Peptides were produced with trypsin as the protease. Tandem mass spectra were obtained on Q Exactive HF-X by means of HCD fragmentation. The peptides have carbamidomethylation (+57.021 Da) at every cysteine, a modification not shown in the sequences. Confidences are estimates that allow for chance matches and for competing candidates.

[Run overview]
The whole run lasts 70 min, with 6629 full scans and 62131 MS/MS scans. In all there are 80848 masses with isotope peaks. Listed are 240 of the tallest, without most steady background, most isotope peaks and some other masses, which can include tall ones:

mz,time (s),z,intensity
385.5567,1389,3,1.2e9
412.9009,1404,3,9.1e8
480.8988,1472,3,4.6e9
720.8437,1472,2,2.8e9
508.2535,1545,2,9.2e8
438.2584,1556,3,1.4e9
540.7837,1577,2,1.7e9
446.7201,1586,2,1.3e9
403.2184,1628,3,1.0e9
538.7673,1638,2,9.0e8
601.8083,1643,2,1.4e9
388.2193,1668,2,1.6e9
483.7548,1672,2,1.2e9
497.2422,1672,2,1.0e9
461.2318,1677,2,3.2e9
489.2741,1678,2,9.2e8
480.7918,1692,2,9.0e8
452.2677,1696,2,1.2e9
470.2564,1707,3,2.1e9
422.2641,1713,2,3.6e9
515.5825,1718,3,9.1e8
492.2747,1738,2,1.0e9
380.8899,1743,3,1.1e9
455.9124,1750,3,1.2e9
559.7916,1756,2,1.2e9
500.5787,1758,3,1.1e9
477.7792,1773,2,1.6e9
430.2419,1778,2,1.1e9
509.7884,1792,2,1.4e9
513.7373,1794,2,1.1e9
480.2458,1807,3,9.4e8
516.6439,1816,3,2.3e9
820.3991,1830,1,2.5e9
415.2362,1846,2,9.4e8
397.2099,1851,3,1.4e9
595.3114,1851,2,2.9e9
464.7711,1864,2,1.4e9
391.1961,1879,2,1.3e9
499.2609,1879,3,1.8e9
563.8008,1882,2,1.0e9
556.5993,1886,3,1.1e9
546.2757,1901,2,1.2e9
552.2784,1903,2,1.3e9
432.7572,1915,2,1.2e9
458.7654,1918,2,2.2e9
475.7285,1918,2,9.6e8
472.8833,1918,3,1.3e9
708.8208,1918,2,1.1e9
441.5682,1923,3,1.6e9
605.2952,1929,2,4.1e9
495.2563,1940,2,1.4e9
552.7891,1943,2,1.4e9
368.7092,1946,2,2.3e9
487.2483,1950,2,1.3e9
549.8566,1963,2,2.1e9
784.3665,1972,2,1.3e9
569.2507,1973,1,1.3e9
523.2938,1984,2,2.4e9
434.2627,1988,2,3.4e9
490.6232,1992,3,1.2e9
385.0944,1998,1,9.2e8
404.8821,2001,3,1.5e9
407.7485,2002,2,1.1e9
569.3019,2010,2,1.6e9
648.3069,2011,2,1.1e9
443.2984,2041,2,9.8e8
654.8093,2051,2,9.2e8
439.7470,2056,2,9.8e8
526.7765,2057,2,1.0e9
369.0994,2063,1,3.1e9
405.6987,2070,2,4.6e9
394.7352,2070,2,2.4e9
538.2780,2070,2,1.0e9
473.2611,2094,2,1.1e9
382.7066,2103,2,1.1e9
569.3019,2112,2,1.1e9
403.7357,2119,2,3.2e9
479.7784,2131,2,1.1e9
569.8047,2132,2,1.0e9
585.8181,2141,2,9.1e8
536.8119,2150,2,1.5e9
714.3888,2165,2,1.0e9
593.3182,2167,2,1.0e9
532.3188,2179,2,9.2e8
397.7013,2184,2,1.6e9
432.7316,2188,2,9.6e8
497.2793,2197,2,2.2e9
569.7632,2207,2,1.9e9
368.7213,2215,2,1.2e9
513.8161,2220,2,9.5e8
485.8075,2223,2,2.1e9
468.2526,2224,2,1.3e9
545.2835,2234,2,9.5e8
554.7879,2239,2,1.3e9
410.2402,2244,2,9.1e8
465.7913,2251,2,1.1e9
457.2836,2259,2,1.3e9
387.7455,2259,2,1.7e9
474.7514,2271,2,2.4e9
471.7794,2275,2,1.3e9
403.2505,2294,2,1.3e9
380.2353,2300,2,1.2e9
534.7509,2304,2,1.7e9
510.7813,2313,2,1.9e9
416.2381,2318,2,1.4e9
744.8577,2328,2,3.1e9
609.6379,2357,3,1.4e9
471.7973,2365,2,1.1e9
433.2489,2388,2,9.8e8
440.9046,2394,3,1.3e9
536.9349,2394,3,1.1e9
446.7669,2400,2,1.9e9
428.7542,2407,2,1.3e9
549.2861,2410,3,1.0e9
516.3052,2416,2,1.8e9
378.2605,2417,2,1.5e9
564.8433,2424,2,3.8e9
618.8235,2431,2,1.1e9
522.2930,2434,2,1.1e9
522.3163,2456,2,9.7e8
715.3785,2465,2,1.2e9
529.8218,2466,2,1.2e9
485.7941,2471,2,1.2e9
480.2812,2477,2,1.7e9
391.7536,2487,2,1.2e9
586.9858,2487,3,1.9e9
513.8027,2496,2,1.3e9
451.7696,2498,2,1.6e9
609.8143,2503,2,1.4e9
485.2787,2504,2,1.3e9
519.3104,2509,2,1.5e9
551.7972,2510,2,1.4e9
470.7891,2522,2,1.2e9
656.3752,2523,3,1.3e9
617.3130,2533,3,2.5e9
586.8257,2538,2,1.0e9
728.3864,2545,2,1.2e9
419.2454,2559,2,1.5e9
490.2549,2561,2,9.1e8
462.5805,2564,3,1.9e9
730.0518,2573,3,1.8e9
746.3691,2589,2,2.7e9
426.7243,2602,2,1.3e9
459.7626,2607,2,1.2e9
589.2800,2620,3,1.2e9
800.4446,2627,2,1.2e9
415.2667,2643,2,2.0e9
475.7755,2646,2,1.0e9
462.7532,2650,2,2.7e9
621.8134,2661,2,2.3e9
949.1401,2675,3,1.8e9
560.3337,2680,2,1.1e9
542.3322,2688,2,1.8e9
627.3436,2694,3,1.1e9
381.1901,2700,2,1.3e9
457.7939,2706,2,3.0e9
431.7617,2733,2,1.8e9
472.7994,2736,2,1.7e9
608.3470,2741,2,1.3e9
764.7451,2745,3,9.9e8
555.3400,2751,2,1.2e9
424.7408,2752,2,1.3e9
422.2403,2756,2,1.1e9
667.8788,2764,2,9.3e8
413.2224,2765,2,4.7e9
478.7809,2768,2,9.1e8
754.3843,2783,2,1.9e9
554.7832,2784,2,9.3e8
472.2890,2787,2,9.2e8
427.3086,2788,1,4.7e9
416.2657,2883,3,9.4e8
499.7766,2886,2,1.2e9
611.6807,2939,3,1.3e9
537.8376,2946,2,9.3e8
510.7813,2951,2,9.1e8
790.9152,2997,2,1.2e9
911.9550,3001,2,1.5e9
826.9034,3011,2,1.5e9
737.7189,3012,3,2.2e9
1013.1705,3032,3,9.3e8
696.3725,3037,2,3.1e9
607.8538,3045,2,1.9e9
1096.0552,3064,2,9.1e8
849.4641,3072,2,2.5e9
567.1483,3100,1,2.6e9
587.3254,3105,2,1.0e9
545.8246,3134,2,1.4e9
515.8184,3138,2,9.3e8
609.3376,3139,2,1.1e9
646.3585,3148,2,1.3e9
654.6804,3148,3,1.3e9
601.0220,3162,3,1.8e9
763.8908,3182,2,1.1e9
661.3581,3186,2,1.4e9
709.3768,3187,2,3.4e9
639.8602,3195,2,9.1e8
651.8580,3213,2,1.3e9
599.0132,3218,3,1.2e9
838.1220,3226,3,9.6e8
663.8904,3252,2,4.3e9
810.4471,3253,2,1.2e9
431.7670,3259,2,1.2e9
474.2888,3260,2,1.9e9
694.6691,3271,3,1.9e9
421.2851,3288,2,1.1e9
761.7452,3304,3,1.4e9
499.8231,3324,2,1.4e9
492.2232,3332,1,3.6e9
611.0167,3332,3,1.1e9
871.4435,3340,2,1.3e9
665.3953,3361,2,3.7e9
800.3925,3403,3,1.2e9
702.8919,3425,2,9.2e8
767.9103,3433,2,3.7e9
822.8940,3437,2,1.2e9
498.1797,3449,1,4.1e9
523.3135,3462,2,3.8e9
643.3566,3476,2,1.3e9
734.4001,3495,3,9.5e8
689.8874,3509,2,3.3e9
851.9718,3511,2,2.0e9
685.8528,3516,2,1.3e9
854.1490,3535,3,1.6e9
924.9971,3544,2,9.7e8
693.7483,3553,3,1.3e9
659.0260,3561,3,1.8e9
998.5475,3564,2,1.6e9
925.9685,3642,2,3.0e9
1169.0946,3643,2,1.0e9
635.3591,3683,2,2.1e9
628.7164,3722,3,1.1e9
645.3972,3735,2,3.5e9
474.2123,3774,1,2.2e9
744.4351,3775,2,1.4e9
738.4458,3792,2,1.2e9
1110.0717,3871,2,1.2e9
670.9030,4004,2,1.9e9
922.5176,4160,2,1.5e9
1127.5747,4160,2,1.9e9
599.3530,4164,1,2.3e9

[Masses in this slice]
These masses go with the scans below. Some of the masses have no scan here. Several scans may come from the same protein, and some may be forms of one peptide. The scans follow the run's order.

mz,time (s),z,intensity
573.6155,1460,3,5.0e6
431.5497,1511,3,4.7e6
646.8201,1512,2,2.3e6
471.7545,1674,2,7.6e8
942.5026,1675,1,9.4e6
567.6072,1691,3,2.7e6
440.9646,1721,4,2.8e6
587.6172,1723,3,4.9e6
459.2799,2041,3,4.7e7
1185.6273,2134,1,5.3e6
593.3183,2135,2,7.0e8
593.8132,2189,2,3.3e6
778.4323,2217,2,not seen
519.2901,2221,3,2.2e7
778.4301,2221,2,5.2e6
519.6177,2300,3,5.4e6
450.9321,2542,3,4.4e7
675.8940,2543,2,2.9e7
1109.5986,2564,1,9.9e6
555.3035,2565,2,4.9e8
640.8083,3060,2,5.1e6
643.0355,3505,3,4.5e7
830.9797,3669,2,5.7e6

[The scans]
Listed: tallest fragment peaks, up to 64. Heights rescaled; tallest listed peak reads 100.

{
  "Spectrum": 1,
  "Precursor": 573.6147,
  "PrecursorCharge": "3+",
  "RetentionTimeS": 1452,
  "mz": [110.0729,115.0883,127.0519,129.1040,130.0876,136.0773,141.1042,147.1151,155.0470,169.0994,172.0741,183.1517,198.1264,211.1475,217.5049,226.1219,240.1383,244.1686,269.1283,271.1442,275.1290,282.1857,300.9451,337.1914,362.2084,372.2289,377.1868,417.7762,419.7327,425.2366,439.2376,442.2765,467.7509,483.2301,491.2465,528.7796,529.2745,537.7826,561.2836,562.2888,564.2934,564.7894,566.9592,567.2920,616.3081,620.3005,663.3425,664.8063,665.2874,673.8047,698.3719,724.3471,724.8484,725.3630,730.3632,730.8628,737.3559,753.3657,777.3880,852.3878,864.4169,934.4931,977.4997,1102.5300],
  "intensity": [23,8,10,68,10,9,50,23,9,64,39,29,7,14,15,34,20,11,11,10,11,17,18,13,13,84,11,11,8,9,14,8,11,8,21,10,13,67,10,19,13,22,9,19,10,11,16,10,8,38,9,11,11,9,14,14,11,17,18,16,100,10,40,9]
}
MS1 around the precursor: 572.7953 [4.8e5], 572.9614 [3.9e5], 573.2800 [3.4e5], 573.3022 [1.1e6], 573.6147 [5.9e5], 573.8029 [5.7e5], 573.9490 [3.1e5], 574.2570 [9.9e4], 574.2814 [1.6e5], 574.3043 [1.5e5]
Ion assignments: 372.2289 y3, 129.1040 y1-H2O, 172.0741 b2, 673.8047 b12 2+, 147.1151 y1, 110.0729 immonium H, 491.2465 b9 2+, 753.3657 b7, 852.3878 y7, 620.3005 y10 2+, 724.8484 y12 2+ isotope, 737.3559 y6, 377.1868 b7 2+, 724.3471 y12 2+, 130.0876 y1-NH3, 664.8063 b12-H2O 2+, 271.1442 b3, 616.3081 b6, 136.0773 immonium Y, 155.0470 b2-NH3, 1102.5300 y9, 483.2301 internal AHHH, 665.2874 b12-NH3 2+
Proposed sequence: GNVAHHHIDYSDPQK at M+1
Match confidence: 0.99
From: DsbA family protein (RAK27_08750, A0AAW9JT19)

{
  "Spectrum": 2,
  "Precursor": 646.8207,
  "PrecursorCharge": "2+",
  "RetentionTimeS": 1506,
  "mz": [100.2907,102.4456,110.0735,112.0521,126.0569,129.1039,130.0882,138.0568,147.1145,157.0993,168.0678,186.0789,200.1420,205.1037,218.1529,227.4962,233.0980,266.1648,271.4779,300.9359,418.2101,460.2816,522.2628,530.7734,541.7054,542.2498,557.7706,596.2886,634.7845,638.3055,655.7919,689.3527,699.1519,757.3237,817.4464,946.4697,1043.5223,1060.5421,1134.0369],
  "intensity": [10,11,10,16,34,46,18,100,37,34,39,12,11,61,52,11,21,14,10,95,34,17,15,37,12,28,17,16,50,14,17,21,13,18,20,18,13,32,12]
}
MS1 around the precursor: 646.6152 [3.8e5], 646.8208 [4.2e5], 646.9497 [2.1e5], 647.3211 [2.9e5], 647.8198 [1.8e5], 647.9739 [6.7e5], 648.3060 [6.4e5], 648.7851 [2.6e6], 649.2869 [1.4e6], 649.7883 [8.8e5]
Ion assignments: 205.1037 a2, 218.1529 y2, 129.1039 y1-H2O, 147.1145 y1, 530.7734 y9 2+, 1060.5421 y9, 689.3527 y6, 233.0980 b2, 817.4464 y7, 130.0882 y1-NH3, 460.2816 y4, 596.2886 y10 2+, 522.2628 y9-NH3 2+, 638.3055 precursor-NH3 2+, 1043.5223 y9-NH3, 200.1420 y2-H2O
Proposed sequence: TMNEKNDLEAK
Match confidence: 0.99
From: SGNH/GDSL hydrolase family protein (RAK27_08070, A0AAW9JYN4)

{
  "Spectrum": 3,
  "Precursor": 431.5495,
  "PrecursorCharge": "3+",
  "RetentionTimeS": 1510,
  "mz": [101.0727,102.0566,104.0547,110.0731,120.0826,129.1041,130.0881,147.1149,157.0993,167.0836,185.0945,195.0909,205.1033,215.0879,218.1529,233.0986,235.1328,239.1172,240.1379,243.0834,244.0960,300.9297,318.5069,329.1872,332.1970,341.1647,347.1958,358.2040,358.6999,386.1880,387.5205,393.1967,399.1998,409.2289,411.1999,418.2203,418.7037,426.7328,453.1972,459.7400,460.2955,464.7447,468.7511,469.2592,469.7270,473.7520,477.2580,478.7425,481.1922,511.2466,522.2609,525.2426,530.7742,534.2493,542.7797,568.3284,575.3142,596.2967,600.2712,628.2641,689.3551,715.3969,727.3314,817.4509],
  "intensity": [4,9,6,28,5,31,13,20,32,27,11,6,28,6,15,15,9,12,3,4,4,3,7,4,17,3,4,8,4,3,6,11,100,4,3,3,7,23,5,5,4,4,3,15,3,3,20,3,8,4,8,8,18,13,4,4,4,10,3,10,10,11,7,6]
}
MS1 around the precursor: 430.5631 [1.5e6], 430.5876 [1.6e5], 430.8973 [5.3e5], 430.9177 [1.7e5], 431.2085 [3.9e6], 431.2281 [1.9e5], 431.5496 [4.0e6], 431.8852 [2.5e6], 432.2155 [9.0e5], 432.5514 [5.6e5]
The same neutral mass as scan 2, at another charge and at about the same time. Recurring here: that scan's b2, y1, y2, y6, y7, y9 2+ and y10 2+.
Ion assignments: 129.1041 y1-H2O, 205.1033 a2, 147.1149 y1, 530.7742 y9 2+, 218.1529 y2, 233.0986 b2, 130.0881 y1-NH3, 596.2967 y10 2+, 689.3551 y6, 102.0566 immonium E, 522.2609 y9-NH3 2+, 215.0879 b2-H2O, 104.0547 immonium M, 817.4509 y7, 464.7447 y8-H2O 2+, 329.1872 y3-H2O, 409.2289 y7 2+, 347.1958 y3, 575.3142 y5, 473.7520 y8 2+
Proposed sequence: TMNEKNDLEAK
Match confidence: 0.99
From: SGNH/GDSL hydrolase family protein (RAK27_08070, A0AAW9JYN4)

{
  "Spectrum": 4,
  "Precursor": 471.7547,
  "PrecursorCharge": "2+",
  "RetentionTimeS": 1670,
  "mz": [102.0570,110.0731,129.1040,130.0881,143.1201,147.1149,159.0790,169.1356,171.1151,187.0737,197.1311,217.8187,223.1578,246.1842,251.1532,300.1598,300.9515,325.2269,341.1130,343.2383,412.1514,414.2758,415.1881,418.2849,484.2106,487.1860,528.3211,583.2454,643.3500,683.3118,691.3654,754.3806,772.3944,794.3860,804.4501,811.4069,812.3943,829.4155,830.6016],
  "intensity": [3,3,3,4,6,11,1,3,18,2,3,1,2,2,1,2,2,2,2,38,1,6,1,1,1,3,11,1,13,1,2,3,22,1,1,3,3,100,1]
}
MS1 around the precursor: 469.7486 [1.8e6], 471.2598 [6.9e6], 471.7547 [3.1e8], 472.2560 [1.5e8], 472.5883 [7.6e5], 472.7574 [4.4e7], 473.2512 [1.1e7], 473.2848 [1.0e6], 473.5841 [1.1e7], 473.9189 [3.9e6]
Ion assignments: 829.4155 y8, 343.2383 y3, 772.3944 y7, 171.1151 b2, 643.3500 y6, 528.3211 y5, 147.1149 y1, 143.1201 a2, 414.2758 y4, 130.0881 y1-NH3, 812.3943 y8-NH3, 169.1356 internal PV-CO, 102.0570 immonium E, 811.4069 y8-H2O, 129.1040 y1-H2O, 197.1311 internal PV, 754.3806 y7-H2O, 246.1842 y2, 187.0737 internal GE, 300.1598 b3, 325.2269 y3-H2O, 583.2454 b6-NH3, 415.1881 b4, 159.0790 internal GE-CO
Proposed sequence: IGEDNAPVK
Match confidence: 0.99
From: DsbA family protein (RAK27_08750, A0AAW9JT19)

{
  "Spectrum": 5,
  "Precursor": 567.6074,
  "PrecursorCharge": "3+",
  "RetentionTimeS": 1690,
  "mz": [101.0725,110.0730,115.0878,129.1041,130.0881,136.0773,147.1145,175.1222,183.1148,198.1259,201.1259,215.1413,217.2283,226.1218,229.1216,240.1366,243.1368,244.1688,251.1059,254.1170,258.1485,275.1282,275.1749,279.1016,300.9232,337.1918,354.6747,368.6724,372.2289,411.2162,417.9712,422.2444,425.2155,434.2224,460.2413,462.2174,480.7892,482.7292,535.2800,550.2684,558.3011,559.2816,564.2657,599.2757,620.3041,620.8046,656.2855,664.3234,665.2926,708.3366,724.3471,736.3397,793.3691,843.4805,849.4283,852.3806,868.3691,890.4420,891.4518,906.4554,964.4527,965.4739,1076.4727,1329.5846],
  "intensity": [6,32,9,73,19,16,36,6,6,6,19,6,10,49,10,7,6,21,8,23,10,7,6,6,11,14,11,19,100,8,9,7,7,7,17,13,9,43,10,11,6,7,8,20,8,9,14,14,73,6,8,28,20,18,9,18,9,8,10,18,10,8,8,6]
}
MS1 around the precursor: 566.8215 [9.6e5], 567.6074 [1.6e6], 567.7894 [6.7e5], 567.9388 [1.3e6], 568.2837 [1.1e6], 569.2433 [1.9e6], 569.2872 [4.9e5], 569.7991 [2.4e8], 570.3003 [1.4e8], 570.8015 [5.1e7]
Ion assignments: 372.2289 y3, 129.1041 y1-H2O, 665.2926 b12 2+, 226.1218 a3, 482.7292 b9 2+, 147.1145 y1, 110.0730 immonium H, 736.3397 b7, 254.1170 b3, 599.2757 b6, 130.0881 y1-NH3, 201.1259 internal ID-CO, 368.6724 b7 2+, 852.3806 y7, 136.0773 immonium Y, 656.2855 b12-H2O 2+, 462.2174 b5, 258.1485 y2-NH3, 964.4527 b9, 229.1216 internal ID, 620.8046 y10 2+ isotope, 849.4283 b8, 564.2657 b10 2+, 724.3471 y12 2+, 620.3041 y10 2+, 251.1059 internal YS, 965.4739 y8, 425.2155 b8 2+, 275.1282 internal HH, 434.2224 a5, 275.1749 y2, 101.0725 immonium Q, 1329.5846 b12, 279.1016 internal DY
Proposed sequence: GN[-17.0265]VAHHHIDYSDPQK
Match confidence: 0.70
From: DsbA family protein (RAK27_08750, A0AAW9JT19), if the peptide is right

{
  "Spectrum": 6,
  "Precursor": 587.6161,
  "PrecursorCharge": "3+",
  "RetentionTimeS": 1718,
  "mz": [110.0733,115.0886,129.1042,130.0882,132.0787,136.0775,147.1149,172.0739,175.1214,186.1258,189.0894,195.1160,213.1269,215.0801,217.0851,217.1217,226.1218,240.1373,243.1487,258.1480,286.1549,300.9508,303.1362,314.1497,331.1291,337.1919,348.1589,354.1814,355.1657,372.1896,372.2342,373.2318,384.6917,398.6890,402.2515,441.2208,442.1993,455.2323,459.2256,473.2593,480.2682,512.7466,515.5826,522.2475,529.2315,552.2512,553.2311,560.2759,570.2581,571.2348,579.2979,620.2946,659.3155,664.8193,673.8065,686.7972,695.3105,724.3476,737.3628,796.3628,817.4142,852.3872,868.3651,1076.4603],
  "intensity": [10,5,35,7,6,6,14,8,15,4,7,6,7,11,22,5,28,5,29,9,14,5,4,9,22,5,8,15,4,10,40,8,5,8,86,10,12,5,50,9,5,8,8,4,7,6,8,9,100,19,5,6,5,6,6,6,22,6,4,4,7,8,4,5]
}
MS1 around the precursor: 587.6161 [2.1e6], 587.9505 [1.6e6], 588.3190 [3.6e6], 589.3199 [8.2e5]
Ion assignments: 372.2342 y3, 129.1042 y1-H2O, 695.3105 b12 2+, 147.1149 y1, 286.1549 a3, 215.0801 b2, 110.0733 immonium H, 258.1480 y2-NH3, 314.1497 b3, 512.7466 b9 2+, 398.6890 b7 2+, 852.3872 y7, 130.0882 y1-NH3, 620.2946 y10 2+, 724.3476 y12 2+, 686.7972 b12-NH3 2+, 136.0775 immonium Y, 455.2323 b8 2+, 659.3155 b6, 796.3628 b7, 737.3628 y6, 522.2475 b5
Proposed sequence: [+43.0058]-GNVAHHHIDYSDPQK
Match confidence: 0.85
From: DsbA family protein (RAK27_08750, A0AAW9JT19)

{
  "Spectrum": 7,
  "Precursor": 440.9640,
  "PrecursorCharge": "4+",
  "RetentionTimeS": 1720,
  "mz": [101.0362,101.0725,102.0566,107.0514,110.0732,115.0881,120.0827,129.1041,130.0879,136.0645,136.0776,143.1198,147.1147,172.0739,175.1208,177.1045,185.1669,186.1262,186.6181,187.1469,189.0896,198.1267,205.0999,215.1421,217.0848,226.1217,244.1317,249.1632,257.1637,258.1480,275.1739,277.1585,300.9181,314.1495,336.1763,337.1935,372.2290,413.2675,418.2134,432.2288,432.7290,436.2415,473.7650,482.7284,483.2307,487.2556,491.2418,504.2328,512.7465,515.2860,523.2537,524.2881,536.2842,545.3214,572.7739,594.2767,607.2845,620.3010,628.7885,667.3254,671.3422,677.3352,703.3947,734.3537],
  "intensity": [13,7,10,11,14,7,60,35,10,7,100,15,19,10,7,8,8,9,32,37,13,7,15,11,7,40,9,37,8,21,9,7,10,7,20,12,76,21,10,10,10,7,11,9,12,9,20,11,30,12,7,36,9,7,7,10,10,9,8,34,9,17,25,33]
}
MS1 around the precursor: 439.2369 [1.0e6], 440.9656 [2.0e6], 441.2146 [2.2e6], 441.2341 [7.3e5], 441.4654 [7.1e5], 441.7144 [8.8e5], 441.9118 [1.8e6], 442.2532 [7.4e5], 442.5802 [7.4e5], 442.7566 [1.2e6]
The same neutral mass as scan 6, in a different charge state and at about the same time. Recurring here: scan 6's b3, b9 2+, y1, y3 and y10 2+.
Ion assignments: 136.0776 immonium Y, 372.2290 y3, 129.1041 y1-H2O, 186.6181 y3 2+, 512.7465 b9 2+, 258.1480 y2-NH3, 147.1147 y1, 110.0732 immonium H, 101.0362 b1, 483.2307 y8 2+, 504.2328 b5-H2O, 130.0879 y1-NH3, 594.2767 b10 2+, 275.1739 y2, 487.2556 y4, 620.3010 y10 2+, 244.1317 y4 2+, 257.1637 y2-H2O, 628.7885 b11-H2O 2+, 101.0725 immonium Q, 314.1495 b3
Proposed sequence: [+43.0058]-GNVAHHHIDYSDPQK
Match confidence: 0.80
From: DsbA family protein (RAK27_08750, A0AAW9JT19), if the peptide is right

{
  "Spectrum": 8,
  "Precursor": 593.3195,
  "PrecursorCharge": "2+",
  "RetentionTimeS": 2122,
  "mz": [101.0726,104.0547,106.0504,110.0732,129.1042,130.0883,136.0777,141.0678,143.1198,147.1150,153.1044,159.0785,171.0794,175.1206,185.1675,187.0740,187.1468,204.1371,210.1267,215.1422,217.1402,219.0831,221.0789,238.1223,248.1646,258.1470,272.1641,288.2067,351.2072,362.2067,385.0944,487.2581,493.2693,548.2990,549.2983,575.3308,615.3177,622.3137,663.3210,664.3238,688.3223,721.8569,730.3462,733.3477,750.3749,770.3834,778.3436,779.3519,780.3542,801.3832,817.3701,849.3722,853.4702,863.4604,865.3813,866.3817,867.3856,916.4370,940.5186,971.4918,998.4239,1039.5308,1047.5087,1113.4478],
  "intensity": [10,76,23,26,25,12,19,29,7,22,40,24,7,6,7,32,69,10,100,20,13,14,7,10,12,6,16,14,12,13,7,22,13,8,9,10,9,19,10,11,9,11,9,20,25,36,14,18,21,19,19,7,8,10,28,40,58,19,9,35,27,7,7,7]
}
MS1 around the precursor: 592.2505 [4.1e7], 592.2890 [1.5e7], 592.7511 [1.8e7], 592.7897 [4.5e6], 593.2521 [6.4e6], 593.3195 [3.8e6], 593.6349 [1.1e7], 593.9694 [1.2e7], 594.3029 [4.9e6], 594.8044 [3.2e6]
Ion assignments: 187.1468 a2, 971.4918 y9, 129.1042 y1-H2O, 147.1150 y1, 487.2581 y4, 215.1422 b2, 801.3832 y7, 272.1641 b3, 130.0883 y1-NH3, 101.0726 immonium Q, 615.3177 y5, 730.3462 y6, 258.1470 y2-H2O
Proposed sequence: TLGLADQPNEK
Match confidence: 0.99
From: DsbA family protein (RAK27_08750, A0AAW9JT19)
Probably mixed in: SDEKEVEVIQESSTAK, charge 3, m/z 593.64; its peaks: 493.2693 y5, 622.3137 y6, 688.3223 b6, 750.3749 y7, 817.3701 b7, 863.4604 y8, 916.4370 b8

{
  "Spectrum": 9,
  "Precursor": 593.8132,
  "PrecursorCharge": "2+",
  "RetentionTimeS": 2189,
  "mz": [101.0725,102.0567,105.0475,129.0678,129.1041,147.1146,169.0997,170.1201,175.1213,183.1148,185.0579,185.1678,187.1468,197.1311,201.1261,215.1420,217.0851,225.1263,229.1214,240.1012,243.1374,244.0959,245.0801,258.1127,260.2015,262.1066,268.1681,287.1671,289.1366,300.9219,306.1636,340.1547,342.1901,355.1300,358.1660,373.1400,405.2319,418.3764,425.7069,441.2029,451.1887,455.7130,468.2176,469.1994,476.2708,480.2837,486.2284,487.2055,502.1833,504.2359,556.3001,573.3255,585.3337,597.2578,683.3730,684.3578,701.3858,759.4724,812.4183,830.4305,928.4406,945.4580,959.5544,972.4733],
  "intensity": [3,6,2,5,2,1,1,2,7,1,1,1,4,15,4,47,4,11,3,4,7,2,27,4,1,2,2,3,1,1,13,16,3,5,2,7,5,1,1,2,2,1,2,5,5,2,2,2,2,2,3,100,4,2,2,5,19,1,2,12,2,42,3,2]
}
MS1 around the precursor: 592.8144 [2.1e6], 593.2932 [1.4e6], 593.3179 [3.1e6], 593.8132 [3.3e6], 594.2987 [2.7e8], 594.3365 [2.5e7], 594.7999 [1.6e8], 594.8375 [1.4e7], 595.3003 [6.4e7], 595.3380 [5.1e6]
Ion assignments: no ion series assigned
Proposed sequence: unidentified

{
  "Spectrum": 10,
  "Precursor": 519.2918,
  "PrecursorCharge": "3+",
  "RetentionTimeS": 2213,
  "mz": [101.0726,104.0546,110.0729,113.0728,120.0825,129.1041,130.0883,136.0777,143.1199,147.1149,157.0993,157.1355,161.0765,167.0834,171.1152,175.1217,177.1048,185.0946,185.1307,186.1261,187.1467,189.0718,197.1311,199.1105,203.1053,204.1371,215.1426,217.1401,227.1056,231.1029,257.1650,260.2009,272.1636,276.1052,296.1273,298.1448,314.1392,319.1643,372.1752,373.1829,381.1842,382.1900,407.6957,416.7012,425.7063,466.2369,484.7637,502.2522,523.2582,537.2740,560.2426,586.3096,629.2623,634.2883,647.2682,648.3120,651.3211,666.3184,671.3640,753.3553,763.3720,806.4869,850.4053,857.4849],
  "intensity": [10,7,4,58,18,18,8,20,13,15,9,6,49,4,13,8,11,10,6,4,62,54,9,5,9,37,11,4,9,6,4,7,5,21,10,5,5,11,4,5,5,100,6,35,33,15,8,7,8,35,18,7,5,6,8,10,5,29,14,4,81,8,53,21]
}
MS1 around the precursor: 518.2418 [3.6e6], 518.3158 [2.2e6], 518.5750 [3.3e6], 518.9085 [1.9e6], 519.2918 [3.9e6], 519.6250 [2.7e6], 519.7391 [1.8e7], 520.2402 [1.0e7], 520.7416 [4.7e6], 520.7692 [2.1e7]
Relative to scan 8, this peptide measures about 370.23 Da heavier. Recurring here: scan 8's b2, b3 and y1. Moved by the same mass: that scan's y4 to 857.4849 (y7 here).
Ion assignments: 187.1467 a2, 857.4849 y7, 129.1041 y1-H2O, 147.1149 y1, 671.3640 y12 2+, 215.1426 b2, 101.0726 immonium Q, 197.1311 b2-H2O, 130.0883 y1-NH3, 484.7637 y8-NH3 2+, 586.3096 y10 2+, 260.2009 y2, 272.1636 b3
Proposed sequence: TLGLADQPNEKEIK
Match confidence: 0.90
From: DsbA family protein (RAK27_08750, A0AAW9JT19)
Probably mixed in: GMSPEAFDGK, charge 2, m/z 519.74; its peaks: 189.0718 b2, 204.1371 y2, 276.1052 b3, 319.1643 y3, 466.2369 y4, 537.2740 y5, 666.3184 y6, 763.3720 y7, 850.4053 y8

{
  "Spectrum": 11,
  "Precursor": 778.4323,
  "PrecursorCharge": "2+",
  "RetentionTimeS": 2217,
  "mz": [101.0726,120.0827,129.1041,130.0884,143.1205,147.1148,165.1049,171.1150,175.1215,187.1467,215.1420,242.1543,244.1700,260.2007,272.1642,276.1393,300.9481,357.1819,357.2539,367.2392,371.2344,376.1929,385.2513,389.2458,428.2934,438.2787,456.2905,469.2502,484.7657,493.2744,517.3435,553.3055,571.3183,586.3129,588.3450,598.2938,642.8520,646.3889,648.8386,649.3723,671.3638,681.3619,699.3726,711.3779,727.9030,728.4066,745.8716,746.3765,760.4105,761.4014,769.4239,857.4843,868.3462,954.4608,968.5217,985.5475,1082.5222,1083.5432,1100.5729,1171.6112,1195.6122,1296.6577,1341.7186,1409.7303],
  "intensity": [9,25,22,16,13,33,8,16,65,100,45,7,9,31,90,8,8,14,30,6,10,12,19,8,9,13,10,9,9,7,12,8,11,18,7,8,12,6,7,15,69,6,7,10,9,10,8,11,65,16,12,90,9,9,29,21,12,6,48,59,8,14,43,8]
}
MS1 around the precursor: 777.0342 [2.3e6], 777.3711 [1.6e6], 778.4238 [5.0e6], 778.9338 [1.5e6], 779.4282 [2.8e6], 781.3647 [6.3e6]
Same neutral mass as scan 10, at another charge and at about the same time. The peaks in common include that scan's b2, b3, y1, y2, y7, y10 2+ and y12 2+.
Ion assignments: 187.1467 a2, 857.4843 y7, 272.1642 b3, 671.3638 y12 2+, 1171.6112 y10, 1100.5729 y9, 215.1420 b2, 1341.7186 y12, 147.1148 y1, 260.2007 y2, 357.2539 a4, 968.5217 y8-NH3, 129.1041 y1-H2O, 985.5475 y8, 385.2513 b4, 586.3129 y10 2+, 130.0884 y1-NH3, 171.1150 internal LG, 357.1819 internal GLAD, 1296.6577 b12, 143.1205 internal LG-CO, 438.2787 b5-H2O, 769.4239 precursor-H2O 2+, 517.3435 y4, 642.8520 y11 2+, 571.3183 b6, 728.4066 y13 2+ isotope, 711.3779 internal PNEKEI, 371.2344 y3-H2O, 456.2905 b5, 101.0726 immonium Q, 727.9030 y13 2+, 428.2934 a5, 484.7657 y8-NH3 2+, 244.1700 a3, 469.2502 internal PNEK, 553.3055 b6-H2O, 598.2938 internal PNEKE, 389.2458 y3, 1409.7303 b13, 242.1543 internal GLA, 699.3726 b7, 648.8386 b12 2+, 493.2744 y8 2+, 367.2392 b4-H2O, 681.3619 b7-H2O, 1083.5432 y9-NH3, 646.3889 y5
Proposed sequence: TLGLADQPNEKEIK
Match confidence: 0.99
From: DsbA family protein (RAK27_08750, A0AAW9JT19)

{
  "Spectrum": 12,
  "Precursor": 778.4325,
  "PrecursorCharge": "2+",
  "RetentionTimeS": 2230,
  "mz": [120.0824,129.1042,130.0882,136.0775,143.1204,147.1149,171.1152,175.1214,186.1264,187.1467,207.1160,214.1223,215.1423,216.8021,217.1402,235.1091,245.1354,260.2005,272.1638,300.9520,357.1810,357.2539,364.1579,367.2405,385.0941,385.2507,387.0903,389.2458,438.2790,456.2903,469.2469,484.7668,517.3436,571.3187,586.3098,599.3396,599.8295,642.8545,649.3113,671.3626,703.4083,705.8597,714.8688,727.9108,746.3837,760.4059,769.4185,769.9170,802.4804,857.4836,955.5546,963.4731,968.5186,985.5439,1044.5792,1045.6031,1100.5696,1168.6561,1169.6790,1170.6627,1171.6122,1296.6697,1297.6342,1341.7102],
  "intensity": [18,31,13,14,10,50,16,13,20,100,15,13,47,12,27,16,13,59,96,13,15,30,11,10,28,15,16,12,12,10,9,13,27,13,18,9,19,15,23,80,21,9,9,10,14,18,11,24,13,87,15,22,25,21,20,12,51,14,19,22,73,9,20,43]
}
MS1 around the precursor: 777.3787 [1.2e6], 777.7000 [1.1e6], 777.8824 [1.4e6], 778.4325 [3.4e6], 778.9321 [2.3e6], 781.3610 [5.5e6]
Same precursor as scan 11 and at about the same time. Recurring here: that scan's y8, y9, y10, y10 2+, y11 2+, y12, y12 2+ and y13 2+.
Ion assignments: 187.1467 a2, 272.1638 b3, 857.4836 y7, 671.3626 y12 2+, 1171.6122 y10, 260.2005 y2, 1100.5696 y9, 147.1149 y1, 215.1423 b2, 1341.7102 y12, 129.1042 y1-H2O, 357.2539 a4, 517.3436 y4, 968.5186 y8-NH3, 769.9170 precursor-NH3 2+, 985.5439 y8, 586.3098 y10 2+, 171.1152 internal LG, 385.2507 b4, 642.8545 y11 2+, 357.1810 internal GLAD, 571.3187 b6, 484.7668 y8-NH3 2+, 130.0882 y1-NH3, 438.2790 b5-H2O, 389.2458 y3, 769.4185 precursor-H2O 2+, 727.9108 y13 2+, 143.1204 internal LG-CO, 456.2903 b5, 367.2405 b4-H2O, 1296.6697 b12, 469.2469 internal PNEK
Proposed sequence: TLGLADQPNEKEIK
Match confidence: 0.99
From: DsbA family protein (RAK27_08750, A0AAW9JT19)

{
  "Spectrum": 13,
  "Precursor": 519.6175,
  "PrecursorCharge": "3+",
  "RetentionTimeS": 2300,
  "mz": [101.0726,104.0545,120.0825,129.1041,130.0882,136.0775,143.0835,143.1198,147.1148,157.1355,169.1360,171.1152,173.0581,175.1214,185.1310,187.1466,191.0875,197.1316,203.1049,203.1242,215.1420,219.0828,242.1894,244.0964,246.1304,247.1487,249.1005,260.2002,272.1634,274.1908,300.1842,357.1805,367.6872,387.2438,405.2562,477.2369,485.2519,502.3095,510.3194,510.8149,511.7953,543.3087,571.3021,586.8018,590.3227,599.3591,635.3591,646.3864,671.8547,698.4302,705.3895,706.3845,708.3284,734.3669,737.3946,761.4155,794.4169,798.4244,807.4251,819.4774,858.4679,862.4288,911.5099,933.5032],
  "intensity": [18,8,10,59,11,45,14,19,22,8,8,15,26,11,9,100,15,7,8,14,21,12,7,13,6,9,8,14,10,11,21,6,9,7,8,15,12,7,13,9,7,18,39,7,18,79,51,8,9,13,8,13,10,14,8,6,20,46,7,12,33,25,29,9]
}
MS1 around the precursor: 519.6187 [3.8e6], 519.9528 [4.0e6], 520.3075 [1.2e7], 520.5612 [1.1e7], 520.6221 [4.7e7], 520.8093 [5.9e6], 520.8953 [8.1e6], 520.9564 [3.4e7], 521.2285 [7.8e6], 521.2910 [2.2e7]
Against scan 10, this peptide measures about 0.98 Da heavier. Recurring here: scan 10's b2, b3, y1 and y2. Moved by the same mass, divided by the ion's charge: that scan's y7 to 858.4679, y10 2+ to 586.8018, y12 2+ to 671.8547.
Ion assignments: 187.1466 a2, 129.1041 y1-H2O, 858.4679 y7, 147.1148 y1, 215.1420 b2, 101.0726 immonium Q, 260.2002 y2, 485.2519 y8-NH3 2+, 130.0882 y1-NH3, 272.1634 b3, 671.8547 y12 2+, 646.3864 y5, 586.8018 y10 2+, 197.1316 b2-H2O, 242.1894 y2-H2O, 761.4155 y6, 357.1805 internal GLAD
Proposed sequence: TLGLADQPN[+0.9840]EKEIK
Match confidence: 0.99
From: DsbA family protein (RAK27_08750, A0AAW9JT19)

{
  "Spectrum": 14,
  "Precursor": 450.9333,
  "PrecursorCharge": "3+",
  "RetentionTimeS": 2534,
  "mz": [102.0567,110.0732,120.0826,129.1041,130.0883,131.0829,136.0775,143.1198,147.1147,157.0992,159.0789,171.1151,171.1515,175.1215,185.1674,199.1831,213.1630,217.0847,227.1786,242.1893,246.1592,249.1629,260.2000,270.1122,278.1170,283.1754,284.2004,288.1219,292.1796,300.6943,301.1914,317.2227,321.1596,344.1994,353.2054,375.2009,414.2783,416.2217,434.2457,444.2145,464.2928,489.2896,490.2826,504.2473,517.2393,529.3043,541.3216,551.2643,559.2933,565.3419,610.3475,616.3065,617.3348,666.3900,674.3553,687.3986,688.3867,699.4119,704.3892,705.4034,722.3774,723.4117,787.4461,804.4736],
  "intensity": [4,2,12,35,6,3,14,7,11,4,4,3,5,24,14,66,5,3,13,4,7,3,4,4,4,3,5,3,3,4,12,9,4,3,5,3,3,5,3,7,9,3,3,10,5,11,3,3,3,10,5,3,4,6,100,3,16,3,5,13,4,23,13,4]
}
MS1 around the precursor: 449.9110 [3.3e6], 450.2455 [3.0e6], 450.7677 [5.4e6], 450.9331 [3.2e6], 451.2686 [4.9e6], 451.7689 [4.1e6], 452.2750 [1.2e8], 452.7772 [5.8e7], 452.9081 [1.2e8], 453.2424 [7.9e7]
Ion assignments: 129.1041 y1-H2O, 723.4117 y7, 705.4034 y7-H2O, 120.0826 immonium F, 147.1147 y1, 529.3043 b5, 565.3419 y5, 464.2928 y4, 317.2227 y3, 130.0883 y1-NH3, 666.3900 y6, 416.2217 internal KASE, 353.2054 y7-H2O 2+, 610.3475 y12-H2O 2+, 270.1122 internal ASE-H2O, 102.0567 immonium E, 804.4736 y8-H2O, 260.2000 y2, 242.1893 b2, 288.1219 internal ASE, 283.1754 y5 2+
Proposed sequence: IKASEVGTTFGIK
Match confidence: 0.99
From: DsbA family protein (RAK27_08750, A0AAW9JT19)

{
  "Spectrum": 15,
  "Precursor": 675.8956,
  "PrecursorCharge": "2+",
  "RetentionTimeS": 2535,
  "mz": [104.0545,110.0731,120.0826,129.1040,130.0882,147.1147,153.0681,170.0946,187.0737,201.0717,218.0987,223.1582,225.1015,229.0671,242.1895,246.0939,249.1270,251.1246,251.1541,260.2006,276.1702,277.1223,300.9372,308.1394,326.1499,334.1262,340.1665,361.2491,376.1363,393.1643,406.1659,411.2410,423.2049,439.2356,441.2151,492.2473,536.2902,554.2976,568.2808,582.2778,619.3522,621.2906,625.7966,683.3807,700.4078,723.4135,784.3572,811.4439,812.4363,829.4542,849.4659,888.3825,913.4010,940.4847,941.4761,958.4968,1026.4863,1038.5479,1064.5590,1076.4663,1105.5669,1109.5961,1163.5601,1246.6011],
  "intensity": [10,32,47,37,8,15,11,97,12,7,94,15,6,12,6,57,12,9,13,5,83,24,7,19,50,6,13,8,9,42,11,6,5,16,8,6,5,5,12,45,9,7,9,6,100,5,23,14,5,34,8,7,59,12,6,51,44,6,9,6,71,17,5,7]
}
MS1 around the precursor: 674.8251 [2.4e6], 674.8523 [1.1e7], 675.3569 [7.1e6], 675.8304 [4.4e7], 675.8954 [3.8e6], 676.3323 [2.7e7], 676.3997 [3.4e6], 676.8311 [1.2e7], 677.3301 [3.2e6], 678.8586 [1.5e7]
The same neutral mass as scan 14, in a different charge state and at about the same time. Recurring here: scan 14's b2, y1, y2 and y7.
Ion assignments: 120.0826 immonium F, 129.1040 y1-H2O, 1109.5961 y11, 147.1147 y1, 619.3522 y12 2+, 130.0882 y1-NH3, 242.1895 b2, 723.4135 y7, 260.2006 y2
Proposed sequence: IKASEVGTTFGIK
Match confidence: 0.90
From: DsbA family protein (RAK27_08750, A0AAW9JT19)
Probably mixed in: NMFEEPNQTIK, charge 2, m/z 675.83; its peaks: 246.0939 b2, 361.2491 y3, 393.1643 b3, 700.4078 y6, 829.4542 y7, 958.4968 y8, 1105.5669 y9

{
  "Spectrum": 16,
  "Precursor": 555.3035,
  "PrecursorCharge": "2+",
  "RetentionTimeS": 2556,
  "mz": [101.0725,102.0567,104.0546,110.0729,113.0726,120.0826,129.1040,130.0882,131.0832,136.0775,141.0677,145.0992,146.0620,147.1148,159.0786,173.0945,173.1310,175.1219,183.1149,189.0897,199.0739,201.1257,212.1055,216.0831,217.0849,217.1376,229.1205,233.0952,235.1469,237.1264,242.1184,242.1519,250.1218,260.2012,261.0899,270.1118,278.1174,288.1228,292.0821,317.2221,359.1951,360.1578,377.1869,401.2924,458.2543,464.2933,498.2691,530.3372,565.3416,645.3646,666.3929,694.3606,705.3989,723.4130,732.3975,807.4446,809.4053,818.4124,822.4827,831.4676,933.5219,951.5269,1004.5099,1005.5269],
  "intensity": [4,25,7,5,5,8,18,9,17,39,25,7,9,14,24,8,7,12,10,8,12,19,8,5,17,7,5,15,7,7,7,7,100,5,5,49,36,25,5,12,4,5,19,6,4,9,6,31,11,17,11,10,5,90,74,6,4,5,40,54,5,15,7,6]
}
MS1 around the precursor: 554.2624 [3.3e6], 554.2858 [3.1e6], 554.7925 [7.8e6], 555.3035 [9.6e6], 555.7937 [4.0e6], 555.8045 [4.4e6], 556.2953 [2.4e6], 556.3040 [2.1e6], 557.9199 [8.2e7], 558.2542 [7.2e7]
Compared with scan 15, this peptide measures about 241.18 Da lighter. Recurring here: scan 15's y1, y2 and y7.
Ion assignments: 723.4130 y7, 270.1118 b3-H2O, 822.4827 y8, 288.1228 b3, 141.0677 b2-H2O, 102.0567 immonium E, 159.0786 b2, 129.1040 y1-H2O, 131.0832 a2, 951.5269 y9, 147.1148 y1, 317.2221 y3, 565.3416 y5, 666.3929 y6, 464.2933 y4, 130.0882 y1-NH3, 120.0826 immonium F, 933.5219 y9-H2O, 705.3989 y7-H2O, 260.2012 y2, 359.1951 internal VGTT
Proposed sequence: ASEVGTTFGIK
Match confidence: 0.99
From: DsbA family protein (RAK27_08750, A0AAW9JT19)

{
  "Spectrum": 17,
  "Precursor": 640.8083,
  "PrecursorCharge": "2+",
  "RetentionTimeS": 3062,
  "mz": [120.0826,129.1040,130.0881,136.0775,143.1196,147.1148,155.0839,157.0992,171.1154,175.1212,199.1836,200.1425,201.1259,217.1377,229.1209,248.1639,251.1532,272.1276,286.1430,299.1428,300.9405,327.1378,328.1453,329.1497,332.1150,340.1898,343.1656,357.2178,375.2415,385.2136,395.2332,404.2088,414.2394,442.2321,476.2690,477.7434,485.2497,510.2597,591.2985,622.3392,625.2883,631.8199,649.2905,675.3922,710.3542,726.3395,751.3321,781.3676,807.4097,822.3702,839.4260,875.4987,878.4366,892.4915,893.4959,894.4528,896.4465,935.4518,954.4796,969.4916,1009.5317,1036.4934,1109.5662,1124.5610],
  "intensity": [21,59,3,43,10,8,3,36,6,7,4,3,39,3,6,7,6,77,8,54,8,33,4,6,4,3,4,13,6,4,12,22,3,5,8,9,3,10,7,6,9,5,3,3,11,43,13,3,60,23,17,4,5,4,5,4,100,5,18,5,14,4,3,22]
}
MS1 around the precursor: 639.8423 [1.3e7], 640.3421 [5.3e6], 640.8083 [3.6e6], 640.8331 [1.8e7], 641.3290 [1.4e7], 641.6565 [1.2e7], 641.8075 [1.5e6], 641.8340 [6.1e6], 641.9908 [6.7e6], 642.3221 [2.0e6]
Ion assignments: 807.4097 y7, 299.1428 a2, 136.0775 immonium Y, 327.1378 b2, 404.2088 y7 2+, 120.0826 immonium F, 954.4796 y8, 710.3542 y6, 477.7434 y8 2+, 175.1212 y1, 375.2415 y3
Proposed sequence: YYFPGYDSLR
Match confidence: 0.99
From: SGNH/GDSL hydrolase family protein (RAK27_08070, A0AAW9JYN4)
Probably mixed in: LHIGNSYTTIACDVMAR, charge 3, m/z 641.32; its peaks: 251.1532 b2, 476.2690 y4, 591.2985 y5, 622.3392 b6, 751.3321 y6, 822.3702 y7, 935.4518 y8

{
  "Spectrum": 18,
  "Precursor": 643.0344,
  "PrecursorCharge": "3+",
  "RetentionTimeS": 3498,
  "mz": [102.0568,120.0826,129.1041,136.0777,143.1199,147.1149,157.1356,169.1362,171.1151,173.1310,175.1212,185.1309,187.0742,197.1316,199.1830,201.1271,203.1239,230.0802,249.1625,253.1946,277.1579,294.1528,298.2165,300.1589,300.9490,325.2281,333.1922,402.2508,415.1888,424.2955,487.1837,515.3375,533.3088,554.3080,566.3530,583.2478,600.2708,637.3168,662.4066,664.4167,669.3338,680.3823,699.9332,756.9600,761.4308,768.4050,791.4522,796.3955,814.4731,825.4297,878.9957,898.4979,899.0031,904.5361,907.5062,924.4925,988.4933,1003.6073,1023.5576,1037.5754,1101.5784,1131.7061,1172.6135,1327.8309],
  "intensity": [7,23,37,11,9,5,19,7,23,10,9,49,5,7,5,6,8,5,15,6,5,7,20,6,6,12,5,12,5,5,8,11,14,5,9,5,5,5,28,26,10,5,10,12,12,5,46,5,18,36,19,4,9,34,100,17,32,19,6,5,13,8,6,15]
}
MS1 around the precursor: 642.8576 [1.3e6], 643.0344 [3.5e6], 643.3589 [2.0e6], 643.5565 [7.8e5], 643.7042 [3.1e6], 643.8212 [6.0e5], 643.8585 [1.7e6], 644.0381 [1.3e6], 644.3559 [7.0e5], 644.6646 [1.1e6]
Compared with scan 4, this peptide measures about 984.59 Da heavier. Shared peaks include scan 4's b2, b3 and b4. Shifted by that mass: scan 4's y1 to 1131.7061 (y9 here), y3 to 1327.8309 (y11 here).
Ion assignments: 907.5062 y16 2+, 791.4522 y6, 904.5361 y7, 662.4066 y5, 664.4167 y11 2+, 171.1151 b2, 120.0826 immonium F, 878.9957 y15 2+, 1003.6073 y8, 814.4731 y14 2+, 924.4925 b9, 1327.8309 y11, 325.2281 internal PVK, 756.9600 y13 2+, 402.2508 y3, 515.3375 y4, 699.9332 y12 2+, 143.1199 a2, 175.1212 y1, 566.3530 y9 2+, 899.0031 y16-H2O 2+ isotope, 1131.7061 y9, 169.1362 internal PV-CO, 197.1316 internal PV, 102.0568 immonium E, 1023.5576 b10, 300.1589 b3, 424.2955 internal PVKV, 583.2478 b6-NH3, 796.3955 b8, 187.0742 internal GE, 415.1888 b4, 230.0802 internal DN, 600.2708 b6, 898.4979 y16-H2O 2+
Proposed sequence: IGEDNAPVKVIEFINLR
Match confidence: 0.99
From: DsbA family protein (RAK27_08750, A0AAW9JT19)
Probably mixed in: IALYGVDFLM[+15.9949]K, charge 2, m/z 643.35; its peaks: 147.1149 y1, 185.1309 b2, 294.1528 y2, 298.2165 b3, 554.3080 y4, 669.3338 y5, 768.4050 y6, 825.4297 y7, 988.4933 y8, 1101.5784 y9, 1172.6135 y10

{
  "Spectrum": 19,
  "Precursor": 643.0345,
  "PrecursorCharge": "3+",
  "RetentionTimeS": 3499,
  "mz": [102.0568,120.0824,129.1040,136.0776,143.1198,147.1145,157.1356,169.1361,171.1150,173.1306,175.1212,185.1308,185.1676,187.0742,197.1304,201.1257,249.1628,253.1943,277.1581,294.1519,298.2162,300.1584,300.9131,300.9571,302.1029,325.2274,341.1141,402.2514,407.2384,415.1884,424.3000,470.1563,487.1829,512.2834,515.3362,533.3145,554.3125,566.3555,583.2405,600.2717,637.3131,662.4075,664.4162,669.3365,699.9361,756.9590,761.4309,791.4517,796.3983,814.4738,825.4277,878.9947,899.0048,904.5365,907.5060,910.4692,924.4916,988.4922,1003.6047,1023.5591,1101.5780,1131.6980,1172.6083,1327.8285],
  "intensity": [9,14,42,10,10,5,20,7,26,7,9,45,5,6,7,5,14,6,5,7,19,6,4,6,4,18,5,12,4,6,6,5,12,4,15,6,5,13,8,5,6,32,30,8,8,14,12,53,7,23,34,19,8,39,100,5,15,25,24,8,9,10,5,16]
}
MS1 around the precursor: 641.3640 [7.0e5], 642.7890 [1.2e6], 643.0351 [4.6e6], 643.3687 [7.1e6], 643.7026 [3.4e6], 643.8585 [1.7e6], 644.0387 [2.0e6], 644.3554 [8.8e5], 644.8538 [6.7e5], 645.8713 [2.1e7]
Same precursor as scan 18 and at about the same time. The peaks in common include that scan's y9 2+, y11, y11 2+, y12 2+, y13 2+, y14 2+, y15 2+ and y16 2+.
Ion assignments: 907.5060 y16 2+, 791.4517 y6, 904.5365 y7, 662.4075 y5, 664.4162 y11 2+, 171.1150 b2, 1003.6047 y8, 814.4738 y14 2+, 878.9947 y15 2+, 325.2274 internal PVK, 1327.8285 y11, 924.4916 b9, 515.3362 y4, 120.0824 immonium F, 756.9590 y13 2+, 566.3555 y9 2+, 402.2514 y3, 143.1198 a2, 1131.6980 y9, 102.0568 immonium E, 175.1212 y1, 699.9361 y12 2+, 1023.5591 b10, 583.2405 b6-NH3, 197.1304 internal PV, 169.1361 internal PV-CO, 796.3983 b8, 424.3000 internal PVKV, 300.1584 b3, 415.1884 b4, 187.0742 internal GE, 600.2717 b6, 512.2834 b10 2+, 302.1029 internal GED
Proposed sequence: IGEDNAPVKVIEFINLR
Match confidence: 0.99
From: DsbA family protein (RAK27_08750, A0AAW9JT19)
Probably mixed in: IALYGVDFLM[+15.9949]K, charge 2, m/z 643.35; its peaks: 147.1145 y1, 185.1308 b2, 294.1519 y2, 298.2162 b3, 407.2384 y3, 669.3365 y5, 825.4277 y7, 988.4922 y8, 1101.5780 y9

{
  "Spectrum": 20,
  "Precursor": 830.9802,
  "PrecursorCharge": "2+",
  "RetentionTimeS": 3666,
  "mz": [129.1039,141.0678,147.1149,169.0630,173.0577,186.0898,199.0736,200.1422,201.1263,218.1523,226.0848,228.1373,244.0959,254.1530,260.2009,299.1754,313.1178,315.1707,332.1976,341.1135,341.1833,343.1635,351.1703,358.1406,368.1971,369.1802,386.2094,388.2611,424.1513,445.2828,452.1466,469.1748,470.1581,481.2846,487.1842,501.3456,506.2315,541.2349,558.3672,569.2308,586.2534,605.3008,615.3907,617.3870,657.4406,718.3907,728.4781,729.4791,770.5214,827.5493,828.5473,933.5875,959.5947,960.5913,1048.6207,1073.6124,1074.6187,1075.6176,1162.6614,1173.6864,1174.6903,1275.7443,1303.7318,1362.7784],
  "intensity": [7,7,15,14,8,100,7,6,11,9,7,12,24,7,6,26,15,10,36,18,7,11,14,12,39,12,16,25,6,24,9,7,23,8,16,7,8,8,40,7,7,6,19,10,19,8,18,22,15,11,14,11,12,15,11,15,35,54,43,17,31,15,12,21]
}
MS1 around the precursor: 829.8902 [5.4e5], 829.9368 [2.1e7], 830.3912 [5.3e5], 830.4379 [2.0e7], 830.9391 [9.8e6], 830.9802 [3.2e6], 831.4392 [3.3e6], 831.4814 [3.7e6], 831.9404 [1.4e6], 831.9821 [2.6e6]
Ion assignments: 186.0898 b2, 1162.6614 y10, 558.3672 y5, 368.1971 b4-H2O, 332.1976 y3, 299.1754 b3, 445.2828 y4, 1362.7784 y12, 657.4406 y6, 386.2094 b4, 770.5214 y7, 147.1149 y1, 1275.7443 y11, 169.0630 b2-NH3, 369.1802 b4-NH3, 228.1373 internal NL, 1048.6207 y9, 933.5875 y8, 201.1263 y2-NH3, 343.1635 internal IND, 315.1707 y3-NH3, 218.1523 y2, 481.2846 b5-H2O, 506.2315 internal INDY, 129.1039 y1-H2O, 200.1422 y2-H2O
Proposed sequence: ANLSINDYLVLINAK
Match confidence: 0.99
From: SGNH/GDSL hydrolase family protein (RAK27_08070, A0AAW9JYN4)
Probably mixed in: NGANEVDMVINIGALK, charge 2, m/z 829.45; its peaks: 260.2009 y2, 388.2611 y4, 501.3456 y5, 615.3907 y6, 728.4781 y7, 827.5493 y8, 1073.6124 y10

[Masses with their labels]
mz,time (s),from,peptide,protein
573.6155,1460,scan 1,GNVAHHHIDYSDPQK at M+1,DsbA family protein (A0AAW9JT19)
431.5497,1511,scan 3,TMNEKNDLEAK,SGNH/GDSL hydrolase family protein (A0AAW9JYN4)
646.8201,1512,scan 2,TMNEKNDLEAK,SGNH/GDSL hydrolase family protein (A0AAW9JYN4)
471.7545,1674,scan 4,IGEDNAPVK,DsbA family protein (A0AAW9JT19)
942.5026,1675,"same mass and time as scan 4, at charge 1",IGEDNAPVK,DsbA family protein (A0AAW9JT19)
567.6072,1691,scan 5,GN[-17.0265]VAHHHIDYSDPQK (uncertain),"DsbA family protein (A0AAW9JT19), if the peptide is right"
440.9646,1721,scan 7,[+43.0058]-GNVAHHHIDYSDPQK (uncertain),"DsbA family protein (A0AAW9JT19), if the peptide is right"
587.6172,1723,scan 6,[+43.0058]-GNVAHHHIDYSDPQK,DsbA family protein (A0AAW9JT19)
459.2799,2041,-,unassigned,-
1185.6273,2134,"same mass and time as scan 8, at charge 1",TLGLADQPNEK,DsbA family protein (A0AAW9JT19)
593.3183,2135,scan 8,TLGLADQPNEK,DsbA family protein (A0AAW9JT19)
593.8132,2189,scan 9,unassigned,-
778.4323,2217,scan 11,TLGLADQPNEKEIK,DsbA family protein (A0AAW9JT19)
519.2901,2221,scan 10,TLGLADQPNEKEIK,DsbA family protein (A0AAW9JT19)
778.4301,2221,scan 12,TLGLADQPNEKEIK,DsbA family protein (A0AAW9JT19)
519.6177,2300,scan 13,TLGLADQPN[+0.9840]EKEIK,DsbA family protein (A0AAW9JT19)
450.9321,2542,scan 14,IKASEVGTTFGIK,DsbA family protein (A0AAW9JT19)
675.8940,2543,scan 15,IKASEVGTTFGIK,DsbA family protein (A0AAW9JT19)
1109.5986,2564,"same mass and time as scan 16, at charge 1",ASEVGTTFGIK,DsbA family protein (A0AAW9JT19)
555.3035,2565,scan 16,ASEVGTTFGIK,DsbA family protein (A0AAW9JT19)
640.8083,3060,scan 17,YYFPGYDSLR,SGNH/GDSL hydrolase family protein (A0AAW9JYN4)
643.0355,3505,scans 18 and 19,IGEDNAPVKVIEFINLR,DsbA family protein (A0AAW9JT19)
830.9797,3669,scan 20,ANLSINDYLVLINAK,SGNH/GDSL hydrolase family protein (A0AAW9JYN4)

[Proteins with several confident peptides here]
- Scans 1, 4, 6, 8, 10, 11, 12, 13, 14, 15, 16, 18 and 19: 7 peptides of DsbA family protein (RAK27_08750, A0AAW9JT19). These scans cover residues 6-35, 76-90 and 120-133 of its 176 residues. Scans 5 and 7 may belong here too.
- Scans 2, 3, 17 and 20: 3 peptides of SGNH/GDSL hydrolase family protein (RAK27_08070, A0AAW9JYN4). These scans cover residues 53-63, 72-86 and 126-135 of its 288 residues.